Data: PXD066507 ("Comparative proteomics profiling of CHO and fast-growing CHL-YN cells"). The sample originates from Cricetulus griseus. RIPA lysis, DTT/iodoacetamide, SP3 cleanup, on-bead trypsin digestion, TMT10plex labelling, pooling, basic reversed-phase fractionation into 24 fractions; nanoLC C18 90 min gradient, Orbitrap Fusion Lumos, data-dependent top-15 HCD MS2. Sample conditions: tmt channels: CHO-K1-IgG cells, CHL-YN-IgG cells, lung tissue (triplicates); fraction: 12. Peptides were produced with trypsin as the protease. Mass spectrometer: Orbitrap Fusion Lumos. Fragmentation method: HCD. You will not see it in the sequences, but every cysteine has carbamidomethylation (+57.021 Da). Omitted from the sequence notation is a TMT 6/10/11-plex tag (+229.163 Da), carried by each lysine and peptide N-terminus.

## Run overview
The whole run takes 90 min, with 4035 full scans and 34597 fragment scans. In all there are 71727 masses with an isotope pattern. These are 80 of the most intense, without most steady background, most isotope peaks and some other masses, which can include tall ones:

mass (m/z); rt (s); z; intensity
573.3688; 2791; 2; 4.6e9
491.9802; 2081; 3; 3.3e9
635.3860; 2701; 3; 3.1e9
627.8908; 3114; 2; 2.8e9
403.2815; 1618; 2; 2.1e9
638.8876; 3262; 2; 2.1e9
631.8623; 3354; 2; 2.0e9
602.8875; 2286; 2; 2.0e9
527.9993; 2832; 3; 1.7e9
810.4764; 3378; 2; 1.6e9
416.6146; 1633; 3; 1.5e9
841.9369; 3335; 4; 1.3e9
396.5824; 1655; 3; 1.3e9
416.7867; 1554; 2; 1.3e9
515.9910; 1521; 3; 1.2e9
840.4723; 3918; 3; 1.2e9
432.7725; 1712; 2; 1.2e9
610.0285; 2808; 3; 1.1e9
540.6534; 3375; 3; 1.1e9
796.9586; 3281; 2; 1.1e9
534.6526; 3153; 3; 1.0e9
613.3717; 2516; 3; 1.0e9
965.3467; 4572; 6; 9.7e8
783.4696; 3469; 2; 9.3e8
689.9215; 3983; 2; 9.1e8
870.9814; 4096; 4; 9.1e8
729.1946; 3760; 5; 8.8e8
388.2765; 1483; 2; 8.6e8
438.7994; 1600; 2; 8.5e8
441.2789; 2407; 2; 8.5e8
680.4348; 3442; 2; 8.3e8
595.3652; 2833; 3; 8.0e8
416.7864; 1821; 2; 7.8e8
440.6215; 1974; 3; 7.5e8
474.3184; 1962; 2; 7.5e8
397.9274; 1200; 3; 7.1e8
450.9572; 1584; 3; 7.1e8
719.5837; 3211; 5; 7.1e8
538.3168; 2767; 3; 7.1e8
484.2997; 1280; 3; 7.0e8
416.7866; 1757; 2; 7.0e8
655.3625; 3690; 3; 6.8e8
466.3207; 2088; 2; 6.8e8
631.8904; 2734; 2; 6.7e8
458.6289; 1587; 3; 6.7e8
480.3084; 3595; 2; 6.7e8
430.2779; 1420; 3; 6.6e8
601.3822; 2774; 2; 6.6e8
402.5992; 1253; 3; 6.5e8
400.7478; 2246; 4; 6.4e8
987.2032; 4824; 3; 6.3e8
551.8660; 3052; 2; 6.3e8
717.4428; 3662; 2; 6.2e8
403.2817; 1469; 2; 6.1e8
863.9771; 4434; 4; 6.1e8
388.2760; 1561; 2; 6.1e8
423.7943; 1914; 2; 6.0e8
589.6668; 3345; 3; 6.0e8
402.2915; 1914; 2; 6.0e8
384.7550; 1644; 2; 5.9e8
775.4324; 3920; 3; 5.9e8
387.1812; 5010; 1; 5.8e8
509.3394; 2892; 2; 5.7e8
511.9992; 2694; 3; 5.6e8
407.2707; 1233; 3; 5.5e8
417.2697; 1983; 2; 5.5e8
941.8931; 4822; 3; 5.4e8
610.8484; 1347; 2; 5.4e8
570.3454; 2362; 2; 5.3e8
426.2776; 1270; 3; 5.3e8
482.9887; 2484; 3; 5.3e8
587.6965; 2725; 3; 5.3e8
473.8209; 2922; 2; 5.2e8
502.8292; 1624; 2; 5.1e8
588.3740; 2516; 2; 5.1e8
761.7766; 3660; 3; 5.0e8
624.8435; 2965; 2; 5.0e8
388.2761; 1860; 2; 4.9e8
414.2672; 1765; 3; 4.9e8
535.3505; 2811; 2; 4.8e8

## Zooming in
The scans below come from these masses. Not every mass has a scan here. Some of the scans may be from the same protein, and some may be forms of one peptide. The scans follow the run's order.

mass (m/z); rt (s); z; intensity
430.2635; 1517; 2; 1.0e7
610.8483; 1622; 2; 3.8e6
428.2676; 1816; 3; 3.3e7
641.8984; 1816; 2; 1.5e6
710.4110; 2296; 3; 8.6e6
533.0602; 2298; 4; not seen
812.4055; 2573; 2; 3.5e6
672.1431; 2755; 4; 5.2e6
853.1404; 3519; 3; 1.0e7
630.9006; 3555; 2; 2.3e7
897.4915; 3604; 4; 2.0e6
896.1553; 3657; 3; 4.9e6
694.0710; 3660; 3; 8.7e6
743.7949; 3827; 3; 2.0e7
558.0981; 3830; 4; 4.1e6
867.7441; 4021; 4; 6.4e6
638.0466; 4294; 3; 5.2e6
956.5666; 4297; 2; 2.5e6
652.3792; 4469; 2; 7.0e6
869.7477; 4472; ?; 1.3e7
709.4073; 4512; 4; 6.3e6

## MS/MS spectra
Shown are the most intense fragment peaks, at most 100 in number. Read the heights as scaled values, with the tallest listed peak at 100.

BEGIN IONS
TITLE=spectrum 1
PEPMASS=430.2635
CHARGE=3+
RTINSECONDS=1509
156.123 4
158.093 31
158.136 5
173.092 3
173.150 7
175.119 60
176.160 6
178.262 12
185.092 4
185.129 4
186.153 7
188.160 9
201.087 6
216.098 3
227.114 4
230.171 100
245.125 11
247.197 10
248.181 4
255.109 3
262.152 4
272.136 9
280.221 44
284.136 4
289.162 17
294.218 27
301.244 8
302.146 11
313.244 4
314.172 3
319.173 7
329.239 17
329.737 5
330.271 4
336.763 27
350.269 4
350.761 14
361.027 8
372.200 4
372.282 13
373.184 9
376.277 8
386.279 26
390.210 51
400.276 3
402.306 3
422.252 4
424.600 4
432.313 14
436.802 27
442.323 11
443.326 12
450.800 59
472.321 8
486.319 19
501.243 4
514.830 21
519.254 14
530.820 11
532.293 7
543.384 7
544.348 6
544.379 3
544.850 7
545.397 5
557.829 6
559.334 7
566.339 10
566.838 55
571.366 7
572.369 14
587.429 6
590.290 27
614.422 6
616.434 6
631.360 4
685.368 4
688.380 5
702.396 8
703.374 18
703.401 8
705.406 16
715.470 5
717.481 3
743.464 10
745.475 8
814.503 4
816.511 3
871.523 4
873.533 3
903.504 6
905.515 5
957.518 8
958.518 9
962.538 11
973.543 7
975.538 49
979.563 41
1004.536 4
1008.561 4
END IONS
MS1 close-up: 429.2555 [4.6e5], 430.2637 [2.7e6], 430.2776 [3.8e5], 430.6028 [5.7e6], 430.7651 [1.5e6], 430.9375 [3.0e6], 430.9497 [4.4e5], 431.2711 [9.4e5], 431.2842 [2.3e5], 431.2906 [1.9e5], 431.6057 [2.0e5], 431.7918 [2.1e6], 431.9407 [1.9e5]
Identified fragments: -
Ranking: no reliable match
Seems to contain ions of: KIAEAGSR (3+), giving 175.119 y(1), 262.152 y(2), 319.173 y(3), 390.210 y(4), 519.254 y(5), 590.290 y(6), 703.374 y(7)

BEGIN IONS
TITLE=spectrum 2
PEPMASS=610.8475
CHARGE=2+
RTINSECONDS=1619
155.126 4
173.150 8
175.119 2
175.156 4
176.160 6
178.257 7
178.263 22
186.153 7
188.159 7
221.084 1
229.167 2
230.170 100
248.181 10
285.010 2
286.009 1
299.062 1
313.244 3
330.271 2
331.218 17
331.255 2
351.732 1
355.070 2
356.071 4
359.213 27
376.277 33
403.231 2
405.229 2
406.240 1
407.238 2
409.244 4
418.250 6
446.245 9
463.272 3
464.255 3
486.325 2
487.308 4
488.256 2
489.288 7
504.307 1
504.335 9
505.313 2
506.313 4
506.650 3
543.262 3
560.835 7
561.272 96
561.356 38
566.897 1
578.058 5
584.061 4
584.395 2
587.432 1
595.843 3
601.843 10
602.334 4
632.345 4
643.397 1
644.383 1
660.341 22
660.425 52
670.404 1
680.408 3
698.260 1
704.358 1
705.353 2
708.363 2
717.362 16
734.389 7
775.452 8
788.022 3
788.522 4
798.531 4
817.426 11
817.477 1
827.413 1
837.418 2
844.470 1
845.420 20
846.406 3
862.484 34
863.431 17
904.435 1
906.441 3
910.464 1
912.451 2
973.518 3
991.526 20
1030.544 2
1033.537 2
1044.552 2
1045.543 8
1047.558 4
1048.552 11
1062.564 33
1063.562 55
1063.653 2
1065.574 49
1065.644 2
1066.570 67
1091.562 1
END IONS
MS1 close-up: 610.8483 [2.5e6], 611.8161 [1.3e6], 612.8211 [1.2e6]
Identified fragments: 376.277 y(1) +K, 504.335 y(2) +Q, 561.356 y(3) +G, 660.425 y(4) +V, 775.452 y(5) +D, 862.484 y(6) +S, 359.213 b(1) +E, 446.245 b(2) +S, 561.272 b(3) +D, 660.341 b(4) +V, 717.362 b(5) +G, 845.420 b(6) +Q, 486.325 y(2)-H2O, 487.308 y(2)-NH3, 643.397 y(4)-NH3, 844.470 y(6)-H2O, 543.262 b(3)-H2O, 827.413 b(6)-H2O, 331.218 a(1), 418.250 a(2), 632.345 a(4), 817.426 a(6), 601.843 p-H2O++, 602.334 p-NH3++, 230.170 tag ion
Ranking:
  ESDVGQK - firm, 99%

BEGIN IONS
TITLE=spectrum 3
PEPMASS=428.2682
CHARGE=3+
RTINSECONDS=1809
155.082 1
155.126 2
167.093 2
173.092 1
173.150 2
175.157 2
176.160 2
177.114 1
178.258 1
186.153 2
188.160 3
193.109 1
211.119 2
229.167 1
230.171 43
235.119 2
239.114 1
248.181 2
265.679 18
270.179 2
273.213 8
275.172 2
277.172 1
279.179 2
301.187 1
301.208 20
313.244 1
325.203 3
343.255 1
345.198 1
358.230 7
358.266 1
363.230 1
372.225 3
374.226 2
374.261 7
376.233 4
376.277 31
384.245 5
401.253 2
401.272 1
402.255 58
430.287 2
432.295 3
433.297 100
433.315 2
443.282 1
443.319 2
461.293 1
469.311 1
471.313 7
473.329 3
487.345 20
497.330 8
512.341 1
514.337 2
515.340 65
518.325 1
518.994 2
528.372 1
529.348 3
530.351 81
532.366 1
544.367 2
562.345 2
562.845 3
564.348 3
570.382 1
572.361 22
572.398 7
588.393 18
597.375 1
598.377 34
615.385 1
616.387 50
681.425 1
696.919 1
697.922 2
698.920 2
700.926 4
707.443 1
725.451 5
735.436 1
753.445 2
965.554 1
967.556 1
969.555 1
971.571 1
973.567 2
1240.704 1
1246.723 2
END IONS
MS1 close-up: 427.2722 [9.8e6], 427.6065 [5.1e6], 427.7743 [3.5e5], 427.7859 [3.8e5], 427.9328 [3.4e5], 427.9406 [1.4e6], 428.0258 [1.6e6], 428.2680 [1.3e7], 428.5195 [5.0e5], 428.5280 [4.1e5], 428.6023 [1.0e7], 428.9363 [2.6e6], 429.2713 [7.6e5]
Identified fragments: 376.277 y(1) +K, 433.297 y(2) +G, 530.351 y(3) +P, 265.679 y(3)++, 301.208 b(1) +A, 402.255 b(2) +T, 515.340 b(3) +L, 616.387 b(4) +T, 753.445 b(5) +H, 358.266 y(1)-H2O, 512.341 y(3)-H2O, 384.245 b(2)-H2O, 497.330 b(3)-H2O, 598.377 b(4)-H2O, 735.436 b(5)-H2O, 273.213 a(1), 374.261 a(2), 487.345 a(3), 588.393 a(4), 725.451 a(5), 155.082 int(PG), 211.119 int(TH-CO), 235.119 int(HP), 239.114 int(TH), 230.171 tag ion
Ranking:
  ATLTHPGK - firm, 99%

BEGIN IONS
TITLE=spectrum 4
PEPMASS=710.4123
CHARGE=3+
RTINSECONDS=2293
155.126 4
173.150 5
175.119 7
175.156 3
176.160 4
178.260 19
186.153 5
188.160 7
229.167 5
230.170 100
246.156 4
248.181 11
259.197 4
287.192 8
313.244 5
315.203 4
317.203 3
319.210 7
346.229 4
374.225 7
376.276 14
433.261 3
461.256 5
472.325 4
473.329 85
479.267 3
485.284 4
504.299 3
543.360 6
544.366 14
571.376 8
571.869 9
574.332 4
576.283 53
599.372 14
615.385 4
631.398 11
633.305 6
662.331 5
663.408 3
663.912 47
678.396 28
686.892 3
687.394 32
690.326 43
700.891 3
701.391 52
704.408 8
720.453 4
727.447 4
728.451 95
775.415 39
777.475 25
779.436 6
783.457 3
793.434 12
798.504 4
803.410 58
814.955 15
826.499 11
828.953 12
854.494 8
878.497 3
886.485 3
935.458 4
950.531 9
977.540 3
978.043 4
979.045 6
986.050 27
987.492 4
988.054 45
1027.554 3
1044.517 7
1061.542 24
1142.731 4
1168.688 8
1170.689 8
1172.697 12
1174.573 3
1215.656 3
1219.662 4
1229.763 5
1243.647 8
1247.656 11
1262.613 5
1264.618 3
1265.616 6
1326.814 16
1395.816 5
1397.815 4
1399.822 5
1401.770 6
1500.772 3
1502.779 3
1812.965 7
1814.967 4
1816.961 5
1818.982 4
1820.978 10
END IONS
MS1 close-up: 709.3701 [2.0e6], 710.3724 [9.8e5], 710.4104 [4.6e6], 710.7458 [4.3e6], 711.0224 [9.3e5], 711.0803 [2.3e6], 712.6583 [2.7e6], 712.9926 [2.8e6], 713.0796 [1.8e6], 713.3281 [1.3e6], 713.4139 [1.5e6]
Identified fragments: 376.276 y(1) +K, 473.329 y(2) +P, 544.366 y(3) +A, 631.398 y(4) +S, 728.451 y(5) +P, 543.360 y(6)++ +K, 1142.731 y(7) +G, 571.869 y(7)++, 1229.763 y(8) +S, 615.385 y(8)++, 1326.814 y(9) +P, 663.912 y(9)++, 720.453 y(10)++ +L, 777.475 y(12)++ +GG, 878.497 y(14)++ +SD, 287.192 b(1) +G, 374.225 b(2) +S, 461.256 b(3) +S, 576.283 b(4) +D, 633.305 b(5) +G, 690.326 b(6) +G, 803.410 b(7) +L, 987.492 b(9) +PS, 1044.517 b(10) +G, 1401.770 b(11) +K, 701.391 b(11)++, 793.434 b(13)++ +PS, 828.953 b(14)++ +A, 259.197 a(1), 346.229 a(2), 433.261 a(3), 662.331 a(6), 775.415 a(7), 704.408 p-H2O+++, 599.372 int(PSGK), 783.457 int(PSGKPS), 230.170 tag ion
Ranking:
  GSSDGGLPSGKPSAPK - firm, 99%

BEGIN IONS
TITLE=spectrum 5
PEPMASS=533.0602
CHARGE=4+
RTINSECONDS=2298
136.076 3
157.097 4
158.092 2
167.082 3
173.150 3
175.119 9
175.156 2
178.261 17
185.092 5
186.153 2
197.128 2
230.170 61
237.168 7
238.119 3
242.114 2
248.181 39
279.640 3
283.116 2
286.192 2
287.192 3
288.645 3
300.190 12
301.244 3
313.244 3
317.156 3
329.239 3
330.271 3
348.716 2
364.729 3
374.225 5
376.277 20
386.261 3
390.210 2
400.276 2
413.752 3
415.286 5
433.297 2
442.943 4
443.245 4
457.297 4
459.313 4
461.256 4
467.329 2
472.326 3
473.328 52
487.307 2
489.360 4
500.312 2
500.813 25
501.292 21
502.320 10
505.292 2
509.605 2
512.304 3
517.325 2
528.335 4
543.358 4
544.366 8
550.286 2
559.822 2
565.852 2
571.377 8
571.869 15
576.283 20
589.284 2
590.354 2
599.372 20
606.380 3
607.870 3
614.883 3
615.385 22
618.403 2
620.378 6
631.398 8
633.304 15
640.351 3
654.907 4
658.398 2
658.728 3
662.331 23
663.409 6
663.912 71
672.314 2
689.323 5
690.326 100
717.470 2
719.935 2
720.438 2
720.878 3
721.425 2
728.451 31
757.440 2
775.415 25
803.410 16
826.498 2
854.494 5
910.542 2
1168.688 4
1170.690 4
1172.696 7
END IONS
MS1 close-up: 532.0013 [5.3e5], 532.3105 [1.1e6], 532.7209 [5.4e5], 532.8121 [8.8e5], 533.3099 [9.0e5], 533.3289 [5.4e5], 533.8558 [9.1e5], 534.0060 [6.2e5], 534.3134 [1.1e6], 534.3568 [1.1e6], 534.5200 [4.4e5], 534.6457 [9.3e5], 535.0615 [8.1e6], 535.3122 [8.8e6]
Same neutral mass as scan 4, at another charge and at about the same time. Recurring here: scan 4's y(2), y(3), y(4), y(5), y(6)++, y(7)++, y(8)++ and y(9)++.
Identified fragments: 376.277 y(1) +K, 473.328 y(2) +P, 237.168 y(2)++, 544.366 y(3) +A, 631.398 y(4) +S, 728.451 y(5) +P, 364.729 y(5)++, 543.358 y(6)++ +K, 571.869 y(7)++ +G, 615.385 y(8)++ +S, 663.912 y(9)++ +P, 442.943 y(9)+++, 287.192 b(1) +G, 374.225 b(2) +S, 461.256 b(3) +S, 576.283 b(4) +D, 633.304 b(5) +G, 690.326 b(6) +G, 803.410 b(7) +L, 606.380 y(8)-H2O++, 654.907 y(9)-H2O++, 443.245 b(3)-H2O, 672.314 b(6)-H2O, 662.331 a(6), 775.415 a(7), 157.097 int(PS-CO), 167.082 int(PS-H2O), 185.092 int(PS), 242.114 int(PSG), 415.286 int(GK), 502.320 int(SGK), 599.372 int(PSGK), 230.170 tag ion
Ranking:
  GSSDGGLPSGKPSAPK - firm, 99%

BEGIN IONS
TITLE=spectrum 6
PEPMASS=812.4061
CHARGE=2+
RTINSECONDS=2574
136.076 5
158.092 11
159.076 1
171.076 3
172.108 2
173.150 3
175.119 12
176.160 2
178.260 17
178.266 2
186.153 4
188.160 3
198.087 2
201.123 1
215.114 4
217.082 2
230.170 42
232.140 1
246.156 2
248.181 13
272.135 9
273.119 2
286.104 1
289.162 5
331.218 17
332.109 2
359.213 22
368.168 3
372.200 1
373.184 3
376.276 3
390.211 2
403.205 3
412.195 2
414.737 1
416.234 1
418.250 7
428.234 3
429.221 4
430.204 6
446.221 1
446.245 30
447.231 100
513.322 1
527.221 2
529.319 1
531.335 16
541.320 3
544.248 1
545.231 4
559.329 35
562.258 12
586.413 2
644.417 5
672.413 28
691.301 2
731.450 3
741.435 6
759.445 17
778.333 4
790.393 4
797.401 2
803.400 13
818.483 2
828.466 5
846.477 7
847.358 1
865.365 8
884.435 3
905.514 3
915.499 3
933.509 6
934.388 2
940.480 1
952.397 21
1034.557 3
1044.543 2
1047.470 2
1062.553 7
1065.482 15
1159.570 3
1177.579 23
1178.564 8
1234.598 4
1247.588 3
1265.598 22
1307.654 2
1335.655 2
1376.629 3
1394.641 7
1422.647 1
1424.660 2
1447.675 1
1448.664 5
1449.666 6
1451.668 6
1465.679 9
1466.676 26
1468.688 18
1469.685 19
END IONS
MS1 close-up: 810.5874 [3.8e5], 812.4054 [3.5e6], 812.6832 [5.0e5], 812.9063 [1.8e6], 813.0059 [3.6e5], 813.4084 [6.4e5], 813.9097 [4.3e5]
Identified fragments: 175.119 y(1) +R, 232.140 y(2) +G, 289.162 y(3) +G, 390.211 y(4) +T, 447.231 y(5) +G, 562.258 y(6) +N[+0.9840], 691.301 y(7) +E, 778.333 y(8) +S, 865.365 y(9) +S, 952.397 y(10) +S, 1065.482 y(11) +L, 1178.564 y(12) +L, 1265.598 y(13) +S, 359.213 b(1) +E, 446.245 b(2) +S, 559.329 b(3) +L, 672.413 b(4) +L, 759.445 b(5) +S, 846.477 b(6) +S, 933.509 b(7) +S, 1062.553 b(8) +E, 1177.579 b(9) +N[+0.9840], 1234.598 b(10) +G, 1335.655 b(11) +T, 158.092 y(1)-NH3, 215.114 y(2)-NH3, 272.135 y(3)-NH3, 372.200 y(4)-H2O, 373.184 y(4)-NH3, 429.221 y(5)-H2O, 430.204 y(5)-NH3, 544.248 y(6)-H2O, 545.231 y(6)-NH3, 847.358 y(9)-H2O, 934.388 y(10)-H2O, 1047.470 y(11)-H2O, 1247.588 y(13)-H2O, 428.234 b(2)-H2O, 541.320 b(3)-H2O, 741.435 b(5)-H2O, 828.466 b(6)-H2O, 915.499 b(7)-H2O, 1044.543 b(8)-H2O, 1159.570 b(9)-H2O, 331.218 a(1), 418.250 a(2), 531.335 a(3), 644.417 a(4), 731.450 a(5), 818.483 a(6), 905.514 a(7), 1034.557 a(8), 1307.654 a(11), 803.400 p-H2O++, 159.076 int(GT), 201.123 int(SL), 217.082 int(SE), 273.119 int(GTGG), 332.109 int(SEN[+0.9840]), 230.170 tag ion
Ranking:
  ESLLSSSEN[+0.9840]GTGGR - firm, 99%

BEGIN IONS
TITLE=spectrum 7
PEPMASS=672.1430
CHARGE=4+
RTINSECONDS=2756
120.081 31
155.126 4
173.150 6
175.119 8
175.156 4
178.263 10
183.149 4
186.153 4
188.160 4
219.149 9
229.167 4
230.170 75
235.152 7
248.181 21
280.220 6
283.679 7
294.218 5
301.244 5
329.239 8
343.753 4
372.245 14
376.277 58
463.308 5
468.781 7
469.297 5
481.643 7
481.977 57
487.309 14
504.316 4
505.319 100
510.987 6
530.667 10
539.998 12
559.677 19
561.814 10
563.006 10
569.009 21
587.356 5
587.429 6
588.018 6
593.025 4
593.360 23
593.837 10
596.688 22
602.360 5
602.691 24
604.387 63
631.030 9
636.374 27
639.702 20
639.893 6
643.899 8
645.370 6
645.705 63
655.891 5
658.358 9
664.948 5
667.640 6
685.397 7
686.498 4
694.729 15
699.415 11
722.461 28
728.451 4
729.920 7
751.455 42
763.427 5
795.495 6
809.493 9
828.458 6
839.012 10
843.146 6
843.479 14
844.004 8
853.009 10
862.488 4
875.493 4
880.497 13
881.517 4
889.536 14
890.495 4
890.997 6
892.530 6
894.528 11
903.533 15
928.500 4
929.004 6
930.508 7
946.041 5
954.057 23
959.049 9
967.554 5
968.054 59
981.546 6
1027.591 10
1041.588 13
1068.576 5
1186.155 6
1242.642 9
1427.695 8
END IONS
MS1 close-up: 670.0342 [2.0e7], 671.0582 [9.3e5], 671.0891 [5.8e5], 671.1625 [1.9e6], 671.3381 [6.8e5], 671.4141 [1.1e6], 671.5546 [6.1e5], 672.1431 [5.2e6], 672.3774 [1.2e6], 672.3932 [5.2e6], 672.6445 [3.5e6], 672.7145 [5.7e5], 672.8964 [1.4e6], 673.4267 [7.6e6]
Identified fragments: 376.277 y(1) +K, 505.319 y(2) +E, 604.387 y(3) +V, 751.455 y(4) +F, 880.497 y(5) +E, 981.546 y(6) +T, 1068.576 y(7) +S, 1242.642 y(9) +SS, 329.239 b(1) +V, 686.498 b(2) +K, 343.753 b(2)++, 664.948 b(6)++, 722.461 b(7)++ +D, 481.977 b(7)+++, 510.987 b(8)+++ +S, 809.493 b(9)++ +S, 539.998 b(9)+++, 853.009 b(10)++ +S, 569.009 b(10)+++, 903.533 b(11)++ +T, 602.691 b(11)+++, 968.054 b(12)++ +E, 645.705 b(12)+++, 1041.588 b(13)++ +F, 694.729 b(13)+++, 487.309 y(2)-H2O, 587.356 y(3)-NH3, 862.488 y(5)-H2O, 844.004 b(10)-H2O++, 894.528 b(11)-H2O++, 959.049 b(12)-H2O++, 301.244 a(1), 667.640 p-H2O++++, 120.081 Imm-F, 230.170 tag ion
Ranking:
  VKVGKEDSSSTEFVEK - firm, 99%

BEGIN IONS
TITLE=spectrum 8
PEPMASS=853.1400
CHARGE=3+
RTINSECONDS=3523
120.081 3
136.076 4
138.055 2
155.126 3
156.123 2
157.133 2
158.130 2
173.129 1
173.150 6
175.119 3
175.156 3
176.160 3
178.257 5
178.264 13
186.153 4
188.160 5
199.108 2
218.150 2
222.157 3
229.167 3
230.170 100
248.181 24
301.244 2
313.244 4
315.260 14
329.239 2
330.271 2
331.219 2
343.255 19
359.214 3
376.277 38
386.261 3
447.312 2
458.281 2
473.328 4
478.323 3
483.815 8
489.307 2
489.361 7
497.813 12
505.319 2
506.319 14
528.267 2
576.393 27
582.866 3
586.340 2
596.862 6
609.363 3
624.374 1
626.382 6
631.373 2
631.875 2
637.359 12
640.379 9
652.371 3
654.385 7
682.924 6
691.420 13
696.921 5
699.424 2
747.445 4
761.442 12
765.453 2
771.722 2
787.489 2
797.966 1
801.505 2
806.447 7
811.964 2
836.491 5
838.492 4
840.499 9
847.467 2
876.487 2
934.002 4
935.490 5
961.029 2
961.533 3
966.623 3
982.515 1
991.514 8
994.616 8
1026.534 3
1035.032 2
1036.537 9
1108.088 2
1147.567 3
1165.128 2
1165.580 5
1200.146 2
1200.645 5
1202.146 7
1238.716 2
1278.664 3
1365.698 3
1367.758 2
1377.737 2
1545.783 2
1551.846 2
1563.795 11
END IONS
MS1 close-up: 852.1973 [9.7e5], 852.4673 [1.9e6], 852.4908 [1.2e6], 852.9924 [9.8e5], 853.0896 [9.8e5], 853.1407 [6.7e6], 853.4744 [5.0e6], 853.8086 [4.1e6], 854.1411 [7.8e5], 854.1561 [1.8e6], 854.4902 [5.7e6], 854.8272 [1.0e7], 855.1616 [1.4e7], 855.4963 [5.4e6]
Identified fragments: 376.277 y(1) +K, 489.361 y(2) +I, 576.393 y(3) +S, 691.420 y(4) +D, 806.447 y(5) +D, 935.490 y(6) +E, 1036.537 y(7) +T, 1165.580 y(8) +E, 1278.664 y(9) +L, 1365.698 y(10) +S, 1563.795 y(12) +PT, 961.029 y(13)++ +K, 1108.088 y(15)++ +YM, 343.255 b(1) +L, 506.319 b(2) +Y, 637.359 b(3) +M, 994.616 b(4) +K, 497.813 b(4)++, 596.862 b(6)++ +PT, 640.379 b(7)++ +S, 696.921 b(8)++ +L, 761.442 b(9)++ +E, 811.964 b(10)++ +T, 876.487 b(11)++ +E, 934.002 b(12)++ +D, 991.514 b(13)++ +D, 1035.032 b(14)++ +S, 1147.567 y(8)-H2O, 1545.783 y(12)-H2O, 631.373 b(7)-H2O++, 982.515 b(13)-H2O++, 315.260 a(1), 478.323 a(2), 609.363 a(3), 966.623 a(4), 847.467 p-NH3+++, 199.108 int(PT), 489.307 int(MK), 528.267 int(PTSLE), 652.371 int(YMK), 136.076 Imm-Y, 230.170 tag ion, 631.875 b(7)-H2O++ M+1, 961.533 y(13)++ M+1
Ranking:
  LYMKPTSLETEDDSIK - firm, 99%

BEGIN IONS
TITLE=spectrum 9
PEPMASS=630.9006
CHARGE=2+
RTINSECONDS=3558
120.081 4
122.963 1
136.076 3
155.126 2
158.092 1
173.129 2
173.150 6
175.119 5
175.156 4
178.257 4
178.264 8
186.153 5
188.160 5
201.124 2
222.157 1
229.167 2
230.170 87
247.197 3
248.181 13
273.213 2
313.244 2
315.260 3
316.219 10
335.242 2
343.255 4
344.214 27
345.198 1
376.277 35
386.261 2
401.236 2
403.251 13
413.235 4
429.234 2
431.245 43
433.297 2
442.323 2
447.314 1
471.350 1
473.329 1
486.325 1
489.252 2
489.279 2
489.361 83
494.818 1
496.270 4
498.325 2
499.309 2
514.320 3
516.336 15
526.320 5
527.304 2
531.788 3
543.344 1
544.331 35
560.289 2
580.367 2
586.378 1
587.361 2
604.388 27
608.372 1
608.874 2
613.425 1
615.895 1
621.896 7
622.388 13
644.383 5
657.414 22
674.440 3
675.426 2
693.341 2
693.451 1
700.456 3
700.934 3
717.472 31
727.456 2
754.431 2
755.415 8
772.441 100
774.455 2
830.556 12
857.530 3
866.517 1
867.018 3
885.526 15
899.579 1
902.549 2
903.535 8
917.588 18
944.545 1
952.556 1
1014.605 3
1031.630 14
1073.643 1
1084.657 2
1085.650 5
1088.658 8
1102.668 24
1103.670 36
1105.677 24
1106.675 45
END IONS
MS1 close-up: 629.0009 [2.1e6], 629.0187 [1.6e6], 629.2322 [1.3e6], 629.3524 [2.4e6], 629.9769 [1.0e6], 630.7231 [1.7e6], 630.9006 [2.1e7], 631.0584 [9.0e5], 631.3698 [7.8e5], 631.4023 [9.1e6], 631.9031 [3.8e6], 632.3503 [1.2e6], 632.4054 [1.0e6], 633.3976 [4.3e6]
Identified fragments: 376.277 y(1) +K, 489.361 y(2) +L, 604.388 y(3) +D, 717.472 y(4) +L, 830.556 y(5) +I, 917.588 y(6) +S, 344.214 b(1) +N, 431.245 b(2) +S, 544.331 b(3) +I, 657.414 b(4) +L, 772.441 b(5) +D, 885.526 b(6) +L, 471.350 y(2)-H2O, 586.378 y(3)-H2O, 587.361 y(3)-NH3, 899.579 y(6)-H2O, 413.235 b(2)-H2O, 526.320 b(3)-H2O, 527.304 b(3)-NH3, 754.431 b(5)-H2O, 755.415 b(5)-NH3, 316.219 a(1), 403.251 a(2), 516.336 a(3), 857.530 a(6), 621.896 p-H2O++, 622.388 p-NH3++, 173.129 int(SI-CO), 201.124 int(SI), 429.234 int(SILD), 230.170 tag ion
Ranking:
  NSILDLK - firm, 99%

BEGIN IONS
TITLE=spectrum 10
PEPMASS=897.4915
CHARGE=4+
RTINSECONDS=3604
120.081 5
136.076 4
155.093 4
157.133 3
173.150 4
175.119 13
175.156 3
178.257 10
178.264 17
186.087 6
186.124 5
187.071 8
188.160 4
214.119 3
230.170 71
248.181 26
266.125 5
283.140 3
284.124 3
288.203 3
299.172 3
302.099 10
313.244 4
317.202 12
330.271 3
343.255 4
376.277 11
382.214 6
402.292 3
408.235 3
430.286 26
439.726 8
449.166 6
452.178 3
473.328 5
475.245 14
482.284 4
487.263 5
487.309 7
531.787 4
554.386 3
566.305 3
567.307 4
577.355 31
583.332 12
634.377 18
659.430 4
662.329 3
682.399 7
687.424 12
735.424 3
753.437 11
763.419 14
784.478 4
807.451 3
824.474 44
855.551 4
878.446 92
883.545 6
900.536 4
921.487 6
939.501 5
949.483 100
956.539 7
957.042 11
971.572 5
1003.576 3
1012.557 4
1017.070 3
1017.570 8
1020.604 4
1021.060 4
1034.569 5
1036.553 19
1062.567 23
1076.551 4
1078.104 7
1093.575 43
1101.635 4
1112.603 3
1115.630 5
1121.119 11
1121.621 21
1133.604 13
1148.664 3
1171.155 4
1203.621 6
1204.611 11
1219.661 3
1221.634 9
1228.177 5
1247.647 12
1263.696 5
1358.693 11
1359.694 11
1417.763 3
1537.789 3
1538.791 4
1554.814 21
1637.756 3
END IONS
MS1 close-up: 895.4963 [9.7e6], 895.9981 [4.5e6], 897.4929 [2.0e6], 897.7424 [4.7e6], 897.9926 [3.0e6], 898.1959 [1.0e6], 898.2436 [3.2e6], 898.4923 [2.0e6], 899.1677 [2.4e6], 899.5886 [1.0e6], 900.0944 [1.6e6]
Identified fragments: 175.119 y(1) +R, 288.203 y(2) +I, 482.284 y(4) +GH, 583.332 y(5) +T, 682.399 y(6) +V, 753.437 y(7) +A, 824.474 y(8) +A, 939.501 y(9) +D, 1036.553 y(10) +P, 1093.575 y(11) +G, 1221.634 y(12) +Q, 1358.693 y(13) +H, 1554.814 y(15) +PV, 956.539 y(16)++ +K, 1021.060 y(17)++ +E, 1121.119 y(19)++ +SI, 317.202 b(1) +S, 430.286 b(2) +I, 577.355 b(3) +F, 634.377 b(4) +G, 763.419 b(5) +E, 878.446 b(6) +D, 949.483 b(7) +A, 1062.567 b(8) +L, 1133.604 b(9) +A, 1247.647 b(10) +N, 1017.070 b(15)++, 1417.763 b(23)++, 408.235 y(3)-NH3, 566.305 y(5)-NH3, 735.424 y(7)-H2O, 807.451 y(8)-NH3, 921.487 y(9)-H2O, 1076.551 y(11)-NH3, 1203.621 y(12)-H2O, 1204.611 y(12)-NH3, 1537.789 y(15)-NH3, 1012.557 y(17)-NH3++, 1112.603 y(19)-NH3++, 402.292 a(2), 1034.569 a(8), 186.087 int(AN), 186.124 int(NV-CO), 187.071 int(GE), 214.119 int(NV), 266.125 int(HQ), 283.140 int(QGP), 284.124 int(PDA), 299.172 int(LAN), 302.099 int(GED), 449.166 int(FGED), 487.309 int(EK), 554.386 int(KPV), 687.424 int(SIEK), 120.081 Imm-F, 230.170 tag ion, 957.042 y(16)++ M+1, 1121.621 y(19)++ M+1, 1359.694 y(13) M+1, 1538.791 y(15)-NH3 M+1
Ranking:
  SIFGEDALANVSIEKPVHQGPDAAVTGHIR - firm, 99%

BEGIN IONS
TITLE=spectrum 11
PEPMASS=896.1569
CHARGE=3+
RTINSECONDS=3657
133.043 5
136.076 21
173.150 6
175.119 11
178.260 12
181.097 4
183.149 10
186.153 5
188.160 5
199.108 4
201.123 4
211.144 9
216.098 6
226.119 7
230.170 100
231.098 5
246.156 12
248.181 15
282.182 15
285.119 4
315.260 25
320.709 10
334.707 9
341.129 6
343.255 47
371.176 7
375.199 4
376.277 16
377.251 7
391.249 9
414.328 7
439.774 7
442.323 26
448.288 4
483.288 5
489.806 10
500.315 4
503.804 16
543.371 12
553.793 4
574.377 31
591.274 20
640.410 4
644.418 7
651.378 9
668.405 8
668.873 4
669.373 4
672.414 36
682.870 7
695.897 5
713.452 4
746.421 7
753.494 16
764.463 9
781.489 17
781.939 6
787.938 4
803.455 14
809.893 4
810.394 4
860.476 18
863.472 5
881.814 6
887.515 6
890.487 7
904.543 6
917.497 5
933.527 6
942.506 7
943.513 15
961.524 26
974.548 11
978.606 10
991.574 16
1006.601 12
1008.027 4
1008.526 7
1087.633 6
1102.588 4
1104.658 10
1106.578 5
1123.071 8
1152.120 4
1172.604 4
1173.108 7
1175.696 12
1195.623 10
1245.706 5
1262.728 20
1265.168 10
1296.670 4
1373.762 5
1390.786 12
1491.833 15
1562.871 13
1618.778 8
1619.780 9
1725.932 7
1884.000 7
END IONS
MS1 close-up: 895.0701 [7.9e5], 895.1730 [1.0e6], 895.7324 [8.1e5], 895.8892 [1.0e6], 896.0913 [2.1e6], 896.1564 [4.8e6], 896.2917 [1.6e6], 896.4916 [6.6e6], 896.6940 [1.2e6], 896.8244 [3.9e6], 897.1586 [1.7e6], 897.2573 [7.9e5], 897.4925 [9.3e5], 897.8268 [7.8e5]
Identified fragments: 376.277 y(1) +K, 574.377 y(3) +PT, 904.543 y(6) +SSR, 991.574 y(7) +S, 1104.658 y(8) +L, 1175.696 y(9) +A, 1262.728 y(10) +S, 1390.786 y(11) +Q, 695.897 y(11)++, 1491.833 y(12) +T, 746.421 y(12)++, 1562.871 y(13) +A, 781.939 y(13)++, 1725.932 y(14) +Y, 863.472 y(14)++, 1884.000 y(16) +GT, 942.506 y(16)++, 1008.027 y(17)++ +M, 1123.071 y(19)++ +TE, 1172.604 y(20)++ +V, 343.255 b(1) +L, 442.323 b(2) +V, 543.371 b(3) +T, 672.414 b(4) +E, 803.455 b(5) +M, 860.476 b(6) +G, 961.524 b(7) +T, 1195.623 b(9) +YA, 1296.670 b(10) +T, 713.452 y(4)-NH3, 887.515 y(6)-NH3, 974.548 y(7)-NH3, 1087.633 y(8)-NH3, 1245.706 y(10)-NH3, 1373.762 y(11)-NH3, 943.513 b(7)-H2O, 1106.578 b(8)-H2O, 315.260 a(1), 414.328 a(2), 644.418 a(4), 933.527 a(7), 890.487 p-NH3+++, 181.097 int(PT-H2O), 199.108 int(PT), 201.123 int(VT), 216.098 int(QS), 231.098 int(TE), 136.076 Imm-Y, 230.170 tag ion, 1008.526 y(17)++ M+1, 1173.108 y(20)++ M+1
Ranking:
  LVTEMGTYATQSALSSSRPTK - firm, 99%

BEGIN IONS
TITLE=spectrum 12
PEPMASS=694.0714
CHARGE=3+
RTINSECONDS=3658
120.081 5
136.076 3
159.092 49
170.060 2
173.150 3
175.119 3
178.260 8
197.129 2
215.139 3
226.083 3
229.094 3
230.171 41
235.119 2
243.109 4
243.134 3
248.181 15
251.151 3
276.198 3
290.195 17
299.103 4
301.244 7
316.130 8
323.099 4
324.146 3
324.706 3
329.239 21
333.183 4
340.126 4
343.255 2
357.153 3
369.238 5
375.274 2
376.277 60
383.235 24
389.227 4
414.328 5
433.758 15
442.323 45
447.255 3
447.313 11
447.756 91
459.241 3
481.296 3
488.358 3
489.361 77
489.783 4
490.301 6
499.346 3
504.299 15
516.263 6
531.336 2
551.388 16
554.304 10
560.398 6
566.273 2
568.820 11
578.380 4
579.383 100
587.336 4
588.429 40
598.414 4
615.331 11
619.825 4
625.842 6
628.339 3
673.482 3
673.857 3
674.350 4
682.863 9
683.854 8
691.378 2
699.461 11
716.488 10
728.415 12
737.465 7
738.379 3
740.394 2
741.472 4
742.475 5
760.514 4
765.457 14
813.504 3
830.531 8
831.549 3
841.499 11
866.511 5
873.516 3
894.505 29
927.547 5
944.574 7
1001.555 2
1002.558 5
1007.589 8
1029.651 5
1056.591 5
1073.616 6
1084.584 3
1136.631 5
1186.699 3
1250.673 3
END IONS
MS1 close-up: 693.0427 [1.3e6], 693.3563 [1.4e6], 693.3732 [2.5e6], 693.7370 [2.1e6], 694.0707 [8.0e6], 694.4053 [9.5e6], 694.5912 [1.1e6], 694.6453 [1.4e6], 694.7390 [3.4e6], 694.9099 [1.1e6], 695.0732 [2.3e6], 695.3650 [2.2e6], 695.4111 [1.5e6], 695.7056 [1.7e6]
Identified fragments: 376.277 y(1) +K, 489.361 y(2) +L, 588.429 y(3) +V, 716.488 y(4) +Q, 830.531 y(5) +N, 944.574 y(6) +N, 1073.616 y(7) +E, 1186.699 y(8) +I, 329.239 b(1) +V, 442.323 b(2) +I, 579.383 b(3) +H, 290.195 b(3)++, 765.457 b(4) +W, 383.235 b(4)++, 894.505 b(5) +E, 447.756 b(5)++, 1007.589 b(6) +I, 504.299 b(6)++, 1136.631 b(7) +E, 568.820 b(7)++, 1250.673 b(8) +N, 625.842 b(8)++, 682.863 b(9)++ +N, 699.461 y(4)-NH3, 813.504 y(5)-NH3, 927.547 y(6)-NH3, 1056.591 y(7)-NH3, 673.857 b(9)-H2O++, 674.350 b(9)-NH3++, 738.379 b(10)-NH3++, 301.244 a(1), 414.328 a(2), 551.388 a(3), 737.465 a(4), 866.511 a(5), 215.139 int(EI-CO), 229.094 int(NN), 243.109 int(NQ), 243.134 int(EI), 251.151 int(IH), 316.130 int(WE), 324.146 int(HW), 357.153 int(NNQ), 566.273 int(IHWE), 159.092 Imm-W, 230.171 tag ion
Ranking:
  VIHWEIENNQVLK - firm, 99%
Another precursor seems to contribute: DGNVLLHEMQIQHPTASLIAK (4+), giving 447.313 y(2), 516.263 b(3), 560.398 y(3), 615.331 b(4), 673.482 y(4), 728.415 b(5), 760.514 y(5), 831.549 y(6), 841.499 b(6), 1029.651 y(8)

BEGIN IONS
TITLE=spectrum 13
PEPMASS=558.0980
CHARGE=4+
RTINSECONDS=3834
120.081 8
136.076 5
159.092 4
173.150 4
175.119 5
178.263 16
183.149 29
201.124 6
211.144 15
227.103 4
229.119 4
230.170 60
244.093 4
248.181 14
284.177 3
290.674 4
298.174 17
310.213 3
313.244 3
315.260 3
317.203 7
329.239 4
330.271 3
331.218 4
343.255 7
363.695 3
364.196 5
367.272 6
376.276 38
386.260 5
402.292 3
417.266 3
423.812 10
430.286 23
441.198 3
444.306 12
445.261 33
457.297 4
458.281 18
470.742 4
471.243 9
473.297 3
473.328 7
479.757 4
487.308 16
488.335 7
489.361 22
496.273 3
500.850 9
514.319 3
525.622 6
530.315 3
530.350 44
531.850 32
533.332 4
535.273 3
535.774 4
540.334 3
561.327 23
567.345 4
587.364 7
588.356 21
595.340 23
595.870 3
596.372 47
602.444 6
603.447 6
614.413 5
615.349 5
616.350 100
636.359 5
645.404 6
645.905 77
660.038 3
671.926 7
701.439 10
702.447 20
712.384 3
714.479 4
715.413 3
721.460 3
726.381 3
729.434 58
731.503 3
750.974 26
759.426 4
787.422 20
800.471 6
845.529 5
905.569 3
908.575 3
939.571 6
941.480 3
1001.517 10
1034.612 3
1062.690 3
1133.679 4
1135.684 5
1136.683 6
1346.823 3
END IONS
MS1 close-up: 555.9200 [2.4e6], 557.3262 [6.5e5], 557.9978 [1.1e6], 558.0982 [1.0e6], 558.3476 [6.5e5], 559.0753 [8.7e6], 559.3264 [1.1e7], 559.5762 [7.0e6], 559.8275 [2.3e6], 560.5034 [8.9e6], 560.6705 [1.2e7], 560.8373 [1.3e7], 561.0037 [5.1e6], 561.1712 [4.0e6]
Identified fragments: 376.276 y(1) +K, 367.272 y(2)++ +K, 423.812 y(3)++ +I, 488.335 y(4)++ +E, 1062.690 y(5) +S, 531.850 y(5)++, 596.372 y(6)++ +E, 645.905 y(7)++ +V, 702.447 y(8)++ +I, 750.974 y(9)++ +P, 317.203 b(1) +S, 430.286 b(2) +L, 487.308 b(3) +G, 616.350 b(4) +E, 729.434 b(5) +I, 939.571 b(7) +PI, 587.364 y(6)-H2O++, 402.292 a(2), 588.356 a(4), 701.439 a(5), 183.149 int(IP-CO), 201.124 int(VE-CO), 211.144 int(IP), 229.119 int(VE), 310.213 int(PIV), 230.170 tag ion
Ranking:
  SLGEIPIVESEIKK - firm, 99%

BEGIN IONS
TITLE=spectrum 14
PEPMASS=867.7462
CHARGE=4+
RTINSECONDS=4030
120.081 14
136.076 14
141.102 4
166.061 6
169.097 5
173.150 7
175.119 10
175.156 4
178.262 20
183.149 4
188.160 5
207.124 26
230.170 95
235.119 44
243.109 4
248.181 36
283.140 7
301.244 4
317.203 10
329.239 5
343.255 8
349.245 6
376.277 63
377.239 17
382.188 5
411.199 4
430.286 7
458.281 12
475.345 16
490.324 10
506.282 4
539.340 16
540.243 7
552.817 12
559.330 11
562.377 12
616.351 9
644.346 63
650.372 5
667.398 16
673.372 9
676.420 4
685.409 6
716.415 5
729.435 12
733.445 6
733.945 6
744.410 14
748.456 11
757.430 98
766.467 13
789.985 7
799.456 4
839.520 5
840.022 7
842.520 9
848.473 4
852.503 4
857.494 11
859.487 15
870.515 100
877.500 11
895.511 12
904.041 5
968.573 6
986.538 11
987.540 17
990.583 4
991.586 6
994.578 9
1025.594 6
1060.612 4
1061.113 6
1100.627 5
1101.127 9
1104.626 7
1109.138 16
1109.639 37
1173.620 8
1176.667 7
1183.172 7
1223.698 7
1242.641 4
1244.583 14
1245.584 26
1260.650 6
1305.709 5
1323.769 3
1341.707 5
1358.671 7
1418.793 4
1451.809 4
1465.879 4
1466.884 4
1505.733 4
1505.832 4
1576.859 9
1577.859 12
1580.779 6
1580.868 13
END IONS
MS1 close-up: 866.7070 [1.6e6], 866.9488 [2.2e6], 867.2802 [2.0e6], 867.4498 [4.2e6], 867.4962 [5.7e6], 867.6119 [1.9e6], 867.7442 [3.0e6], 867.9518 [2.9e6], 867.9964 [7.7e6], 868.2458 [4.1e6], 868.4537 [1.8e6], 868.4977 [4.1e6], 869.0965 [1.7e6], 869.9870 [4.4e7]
Identified fragments: 376.277 y(1) +K, 539.340 y(2) +Y, 667.398 y(3) +Q, 766.467 y(4) +V, 895.511 y(5) +E, 994.578 y(6) +V, 676.420 y(7)++ +K, 1465.879 y(8) +N, 733.445 y(8)++, 789.985 y(9)++ +L, 839.520 y(10)++ +V, 904.041 y(11)++ +E, 1060.612 y(14)++ +ANQ, 1109.138 y(15)++ +P, 1505.832 y(22)++, 343.255 b(1) +L, 458.281 b(2) +D, 644.346 b(4) +GE, 757.430 b(5) +I, 870.515 b(6) +I, 1104.626 b(8) +PH, 552.817 b(8)++, 650.372 y(3)-NH3, 748.456 y(4)-H2O, 877.500 y(5)-H2O, 1100.627 y(15)-NH3++, 852.503 b(6)-H2O, 430.286 a(2), 616.351 a(4), 729.435 a(5), 842.520 a(6), 141.102 int(PA-CO), 169.097 int(PA), 207.124 int(PH-CO), 235.119 int(PH), 243.109 int(NQ), 283.140 int(PAN), 382.188 int(PHF), 411.199 int(PANQ), 540.243 int(PANQE), 120.081 Imm-F, 136.076 Imm-Y, 230.170 tag ion, 733.945 y(8)++ M+1, 840.022 y(10)++ M+1, 1061.113 y(14)++ M+1, 1101.127 y(15)-NH3++ M+1, 1109.639 y(15)++ M+1, 1466.884 y(8) M+1
Ranking:
  LDGEIIPHFPANQEVLNKVEVQYK - firm, 99%

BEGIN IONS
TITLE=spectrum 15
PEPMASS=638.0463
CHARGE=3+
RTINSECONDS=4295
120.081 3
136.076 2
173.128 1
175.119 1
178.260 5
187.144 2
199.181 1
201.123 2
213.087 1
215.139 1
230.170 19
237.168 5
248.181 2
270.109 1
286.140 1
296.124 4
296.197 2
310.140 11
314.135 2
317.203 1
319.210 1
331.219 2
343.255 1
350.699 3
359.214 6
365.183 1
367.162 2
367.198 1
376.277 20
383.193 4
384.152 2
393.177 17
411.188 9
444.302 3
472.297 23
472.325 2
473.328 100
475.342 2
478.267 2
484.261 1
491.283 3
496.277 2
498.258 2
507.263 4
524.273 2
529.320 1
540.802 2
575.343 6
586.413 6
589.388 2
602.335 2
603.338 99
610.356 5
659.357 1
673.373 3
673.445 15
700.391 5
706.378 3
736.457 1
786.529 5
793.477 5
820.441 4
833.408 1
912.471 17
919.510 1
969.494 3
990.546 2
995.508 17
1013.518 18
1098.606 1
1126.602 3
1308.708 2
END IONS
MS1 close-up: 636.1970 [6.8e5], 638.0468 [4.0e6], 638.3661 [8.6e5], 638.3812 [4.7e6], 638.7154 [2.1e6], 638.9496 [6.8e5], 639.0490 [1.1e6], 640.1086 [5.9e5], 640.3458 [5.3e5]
Identified fragments: 376.277 y(1) +K, 473.328 y(2) +P, 237.168 y(2)++, 586.413 y(3) +L, 673.445 y(4) +S, 786.529 y(5) +L, 359.214 b(1) +E, 472.297 b(2) +L, 603.338 b(3) +M, 700.391 b(4) +P, 912.471 b(6) +PD, 1013.518 b(7) +T, 1126.602 b(8) +L, 995.508 b(7)-H2O, 1308.708 b(10)-H2O, 331.219 a(1), 444.302 a(2), 575.343 a(3), 1098.606 a(8), 173.128 int(LS-CO), 187.144 int(TL-CO), 201.123 int(LS), 213.087 int(PD), 215.139 int(TL), 296.124 int(PDT-H2O), 310.140 int(PPD), 314.135 int(PDT), 411.188 int(PPDT), 524.273 int(PPDTL), 230.170 tag ion
Ranking:
  ELMPPDTLLSLPK - firm, 99%

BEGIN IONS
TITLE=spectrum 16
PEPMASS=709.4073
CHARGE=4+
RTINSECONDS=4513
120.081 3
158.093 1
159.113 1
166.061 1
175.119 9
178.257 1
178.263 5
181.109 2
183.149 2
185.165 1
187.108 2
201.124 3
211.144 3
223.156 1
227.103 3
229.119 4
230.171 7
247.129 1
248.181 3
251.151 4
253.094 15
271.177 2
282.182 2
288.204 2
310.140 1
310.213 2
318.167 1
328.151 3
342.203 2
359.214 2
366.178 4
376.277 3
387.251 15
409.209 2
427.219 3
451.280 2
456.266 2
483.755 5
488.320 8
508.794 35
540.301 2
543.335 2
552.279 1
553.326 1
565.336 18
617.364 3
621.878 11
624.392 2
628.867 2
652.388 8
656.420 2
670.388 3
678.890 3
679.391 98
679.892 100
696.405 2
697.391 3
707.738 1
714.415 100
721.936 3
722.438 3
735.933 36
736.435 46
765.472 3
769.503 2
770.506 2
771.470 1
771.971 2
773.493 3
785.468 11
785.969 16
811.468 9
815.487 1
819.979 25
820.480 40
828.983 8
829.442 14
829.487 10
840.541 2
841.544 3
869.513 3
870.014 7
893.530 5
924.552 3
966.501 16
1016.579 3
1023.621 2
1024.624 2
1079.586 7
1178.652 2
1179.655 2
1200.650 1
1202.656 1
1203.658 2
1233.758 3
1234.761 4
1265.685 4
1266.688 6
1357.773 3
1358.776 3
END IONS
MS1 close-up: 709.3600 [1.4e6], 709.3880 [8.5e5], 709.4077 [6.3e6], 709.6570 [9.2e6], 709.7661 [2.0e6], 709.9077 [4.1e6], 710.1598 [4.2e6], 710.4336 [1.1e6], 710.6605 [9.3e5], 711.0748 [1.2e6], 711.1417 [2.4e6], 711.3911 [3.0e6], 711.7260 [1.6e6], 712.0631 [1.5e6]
Identified fragments: 175.119 y(1) +R, 288.204 y(2) +L, 488.320 y(4) +TV, 617.364 y(5) +E, 714.415 y(6) +P, 829.442 y(7) +D, 966.501 y(8) +H, 483.755 y(8)++, 1079.586 y(9) +L, 540.301 y(9)++, 1178.652 y(10) +V, 1265.685 y(11) +S, 773.493 b(3) +AKD, 387.251 b(3)++, 451.280 b(4)++ +Q, 1016.579 b(5) +D, 508.794 b(5)++, 565.336 b(6)++ +I, 621.878 b(7)++ +L, 1357.773 b(8) +D, 679.391 b(8)++, 735.933 b(9)++ +L, 785.468 b(10)++ +V, 828.983 b(11)++ +S, 707.738 b(15)+++, 158.093 y(1)-NH3, 271.177 y(2)-NH3, 696.405 y(6)-H2O, 697.391 y(6)-NH3, 670.388 b(8)-H2O++, 819.979 b(11)-H2O++, 869.513 b(12)-H2O++, 159.113 int(VS-CO), 187.108 int(VS), 201.124 int(TV), 223.156 int(LH-CO), 227.103 int(PE), 229.119 int(DI), 251.151 int(LH), 253.094 int(HD), 310.140 int(PET-H2O), 328.151 int(PET), 342.203 int(DIL), 366.178 int(LHD), 427.219 int(PETV), 230.171 tag ion, 679.892 b(8)++ M+1, 736.435 b(9)++ M+1, 785.969 b(10)++ M+1, 820.480 b(11)-H2O++ M+1, 829.487 b(11)++ M+1, 870.014 b(12)-H2O++ M+1, 1179.655 y(10) M+1, 1266.688 y(11) M+1, 1358.776 b(8) M+1
Ranking:
  AKDQDILDLVSVLHDPETVLR - firm, 99%
Another precursor seems to contribute: EPPVLQPLVLPPELSIR (3+), giving 456.266 b(2), 652.388 b(4), 765.472 b(5), 811.468 y(7), 893.530 b(6), 924.552 y(8), 1023.621 y(9), 1233.758 y(11)

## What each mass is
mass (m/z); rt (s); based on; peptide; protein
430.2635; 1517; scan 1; unknown; -
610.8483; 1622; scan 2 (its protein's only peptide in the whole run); ESDVGQK; SUN domain-containing protein 1 isoform 1 (A0A061I791) (rests on one peptide)
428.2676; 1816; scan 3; ATLTHPGK; Slc25a1
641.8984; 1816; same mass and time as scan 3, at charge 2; ATLTHPGK; Slc25a1
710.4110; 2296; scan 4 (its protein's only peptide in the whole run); GSSDGGLPSGKPSAPK; Pelp1 (rests on one peptide)
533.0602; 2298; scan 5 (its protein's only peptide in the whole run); GSSDGGLPSGKPSAPK; Pelp1 (rests on one peptide)
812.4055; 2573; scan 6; ESLLSSSEN[+0.9840]GTGGR; Rho guanine nucleotide exchange factor 1 (A0A8C2LAQ4)
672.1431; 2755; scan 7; VKVGKEDSSSTEFVEK; Snx2
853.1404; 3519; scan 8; LYMKPTSLETEDDSIK; Elp2
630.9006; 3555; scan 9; NSILDLK; LAMP1
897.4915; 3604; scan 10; SIFGEDALANVSIEKPVHQGPDAAVTGHIR; Copb1
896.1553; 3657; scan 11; LVTEMGTYATQSALSSSRPTK; Copb1
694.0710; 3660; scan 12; VIHWEIENNQVLK; Elp2
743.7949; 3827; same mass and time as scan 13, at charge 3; SLGEIPIVESEIKK; Copb1
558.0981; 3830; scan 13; SLGEIPIVESEIKK; Copb1
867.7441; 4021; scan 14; LDGEIIPHFPANQEVLNKVEVQYK; ADSS
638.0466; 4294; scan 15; ELMPPDTLLSLPK; Rho guanine nucleotide exchange factor 1 (A0A8C2LAQ4)
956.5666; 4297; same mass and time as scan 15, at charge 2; ELMPPDTLLSLPK; Rho guanine nucleotide exchange factor 1 (A0A8C2LAQ4)
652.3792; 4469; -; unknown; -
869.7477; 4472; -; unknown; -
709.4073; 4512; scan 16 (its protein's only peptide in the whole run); AKDQDILDLVSVLHDPETVLR; Porphobilinogen deaminase (A0A061I1P9) (rests on one peptide)

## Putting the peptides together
- Scans 6 and 15: 2 peptides of Rho guanine nucleotide exchange factor 1 (A0A8C2LAQ4). These scans cover residues 447-459 and 829-842 of its 1012 residues.
- Scans 8 and 12: 2 peptides of Elongator complex protein 2 (Elp2, A0A8C2LN87). These scans cover residues 87-99 and 238-253 of its 833 residues.
- Scans 10, 11 and 13: 3 peptides of Coatomer subunit beta (Copb1, A0A8C2MCC1). These scans cover residues 482-495, 514-534 and 899-928 of its 953 residues.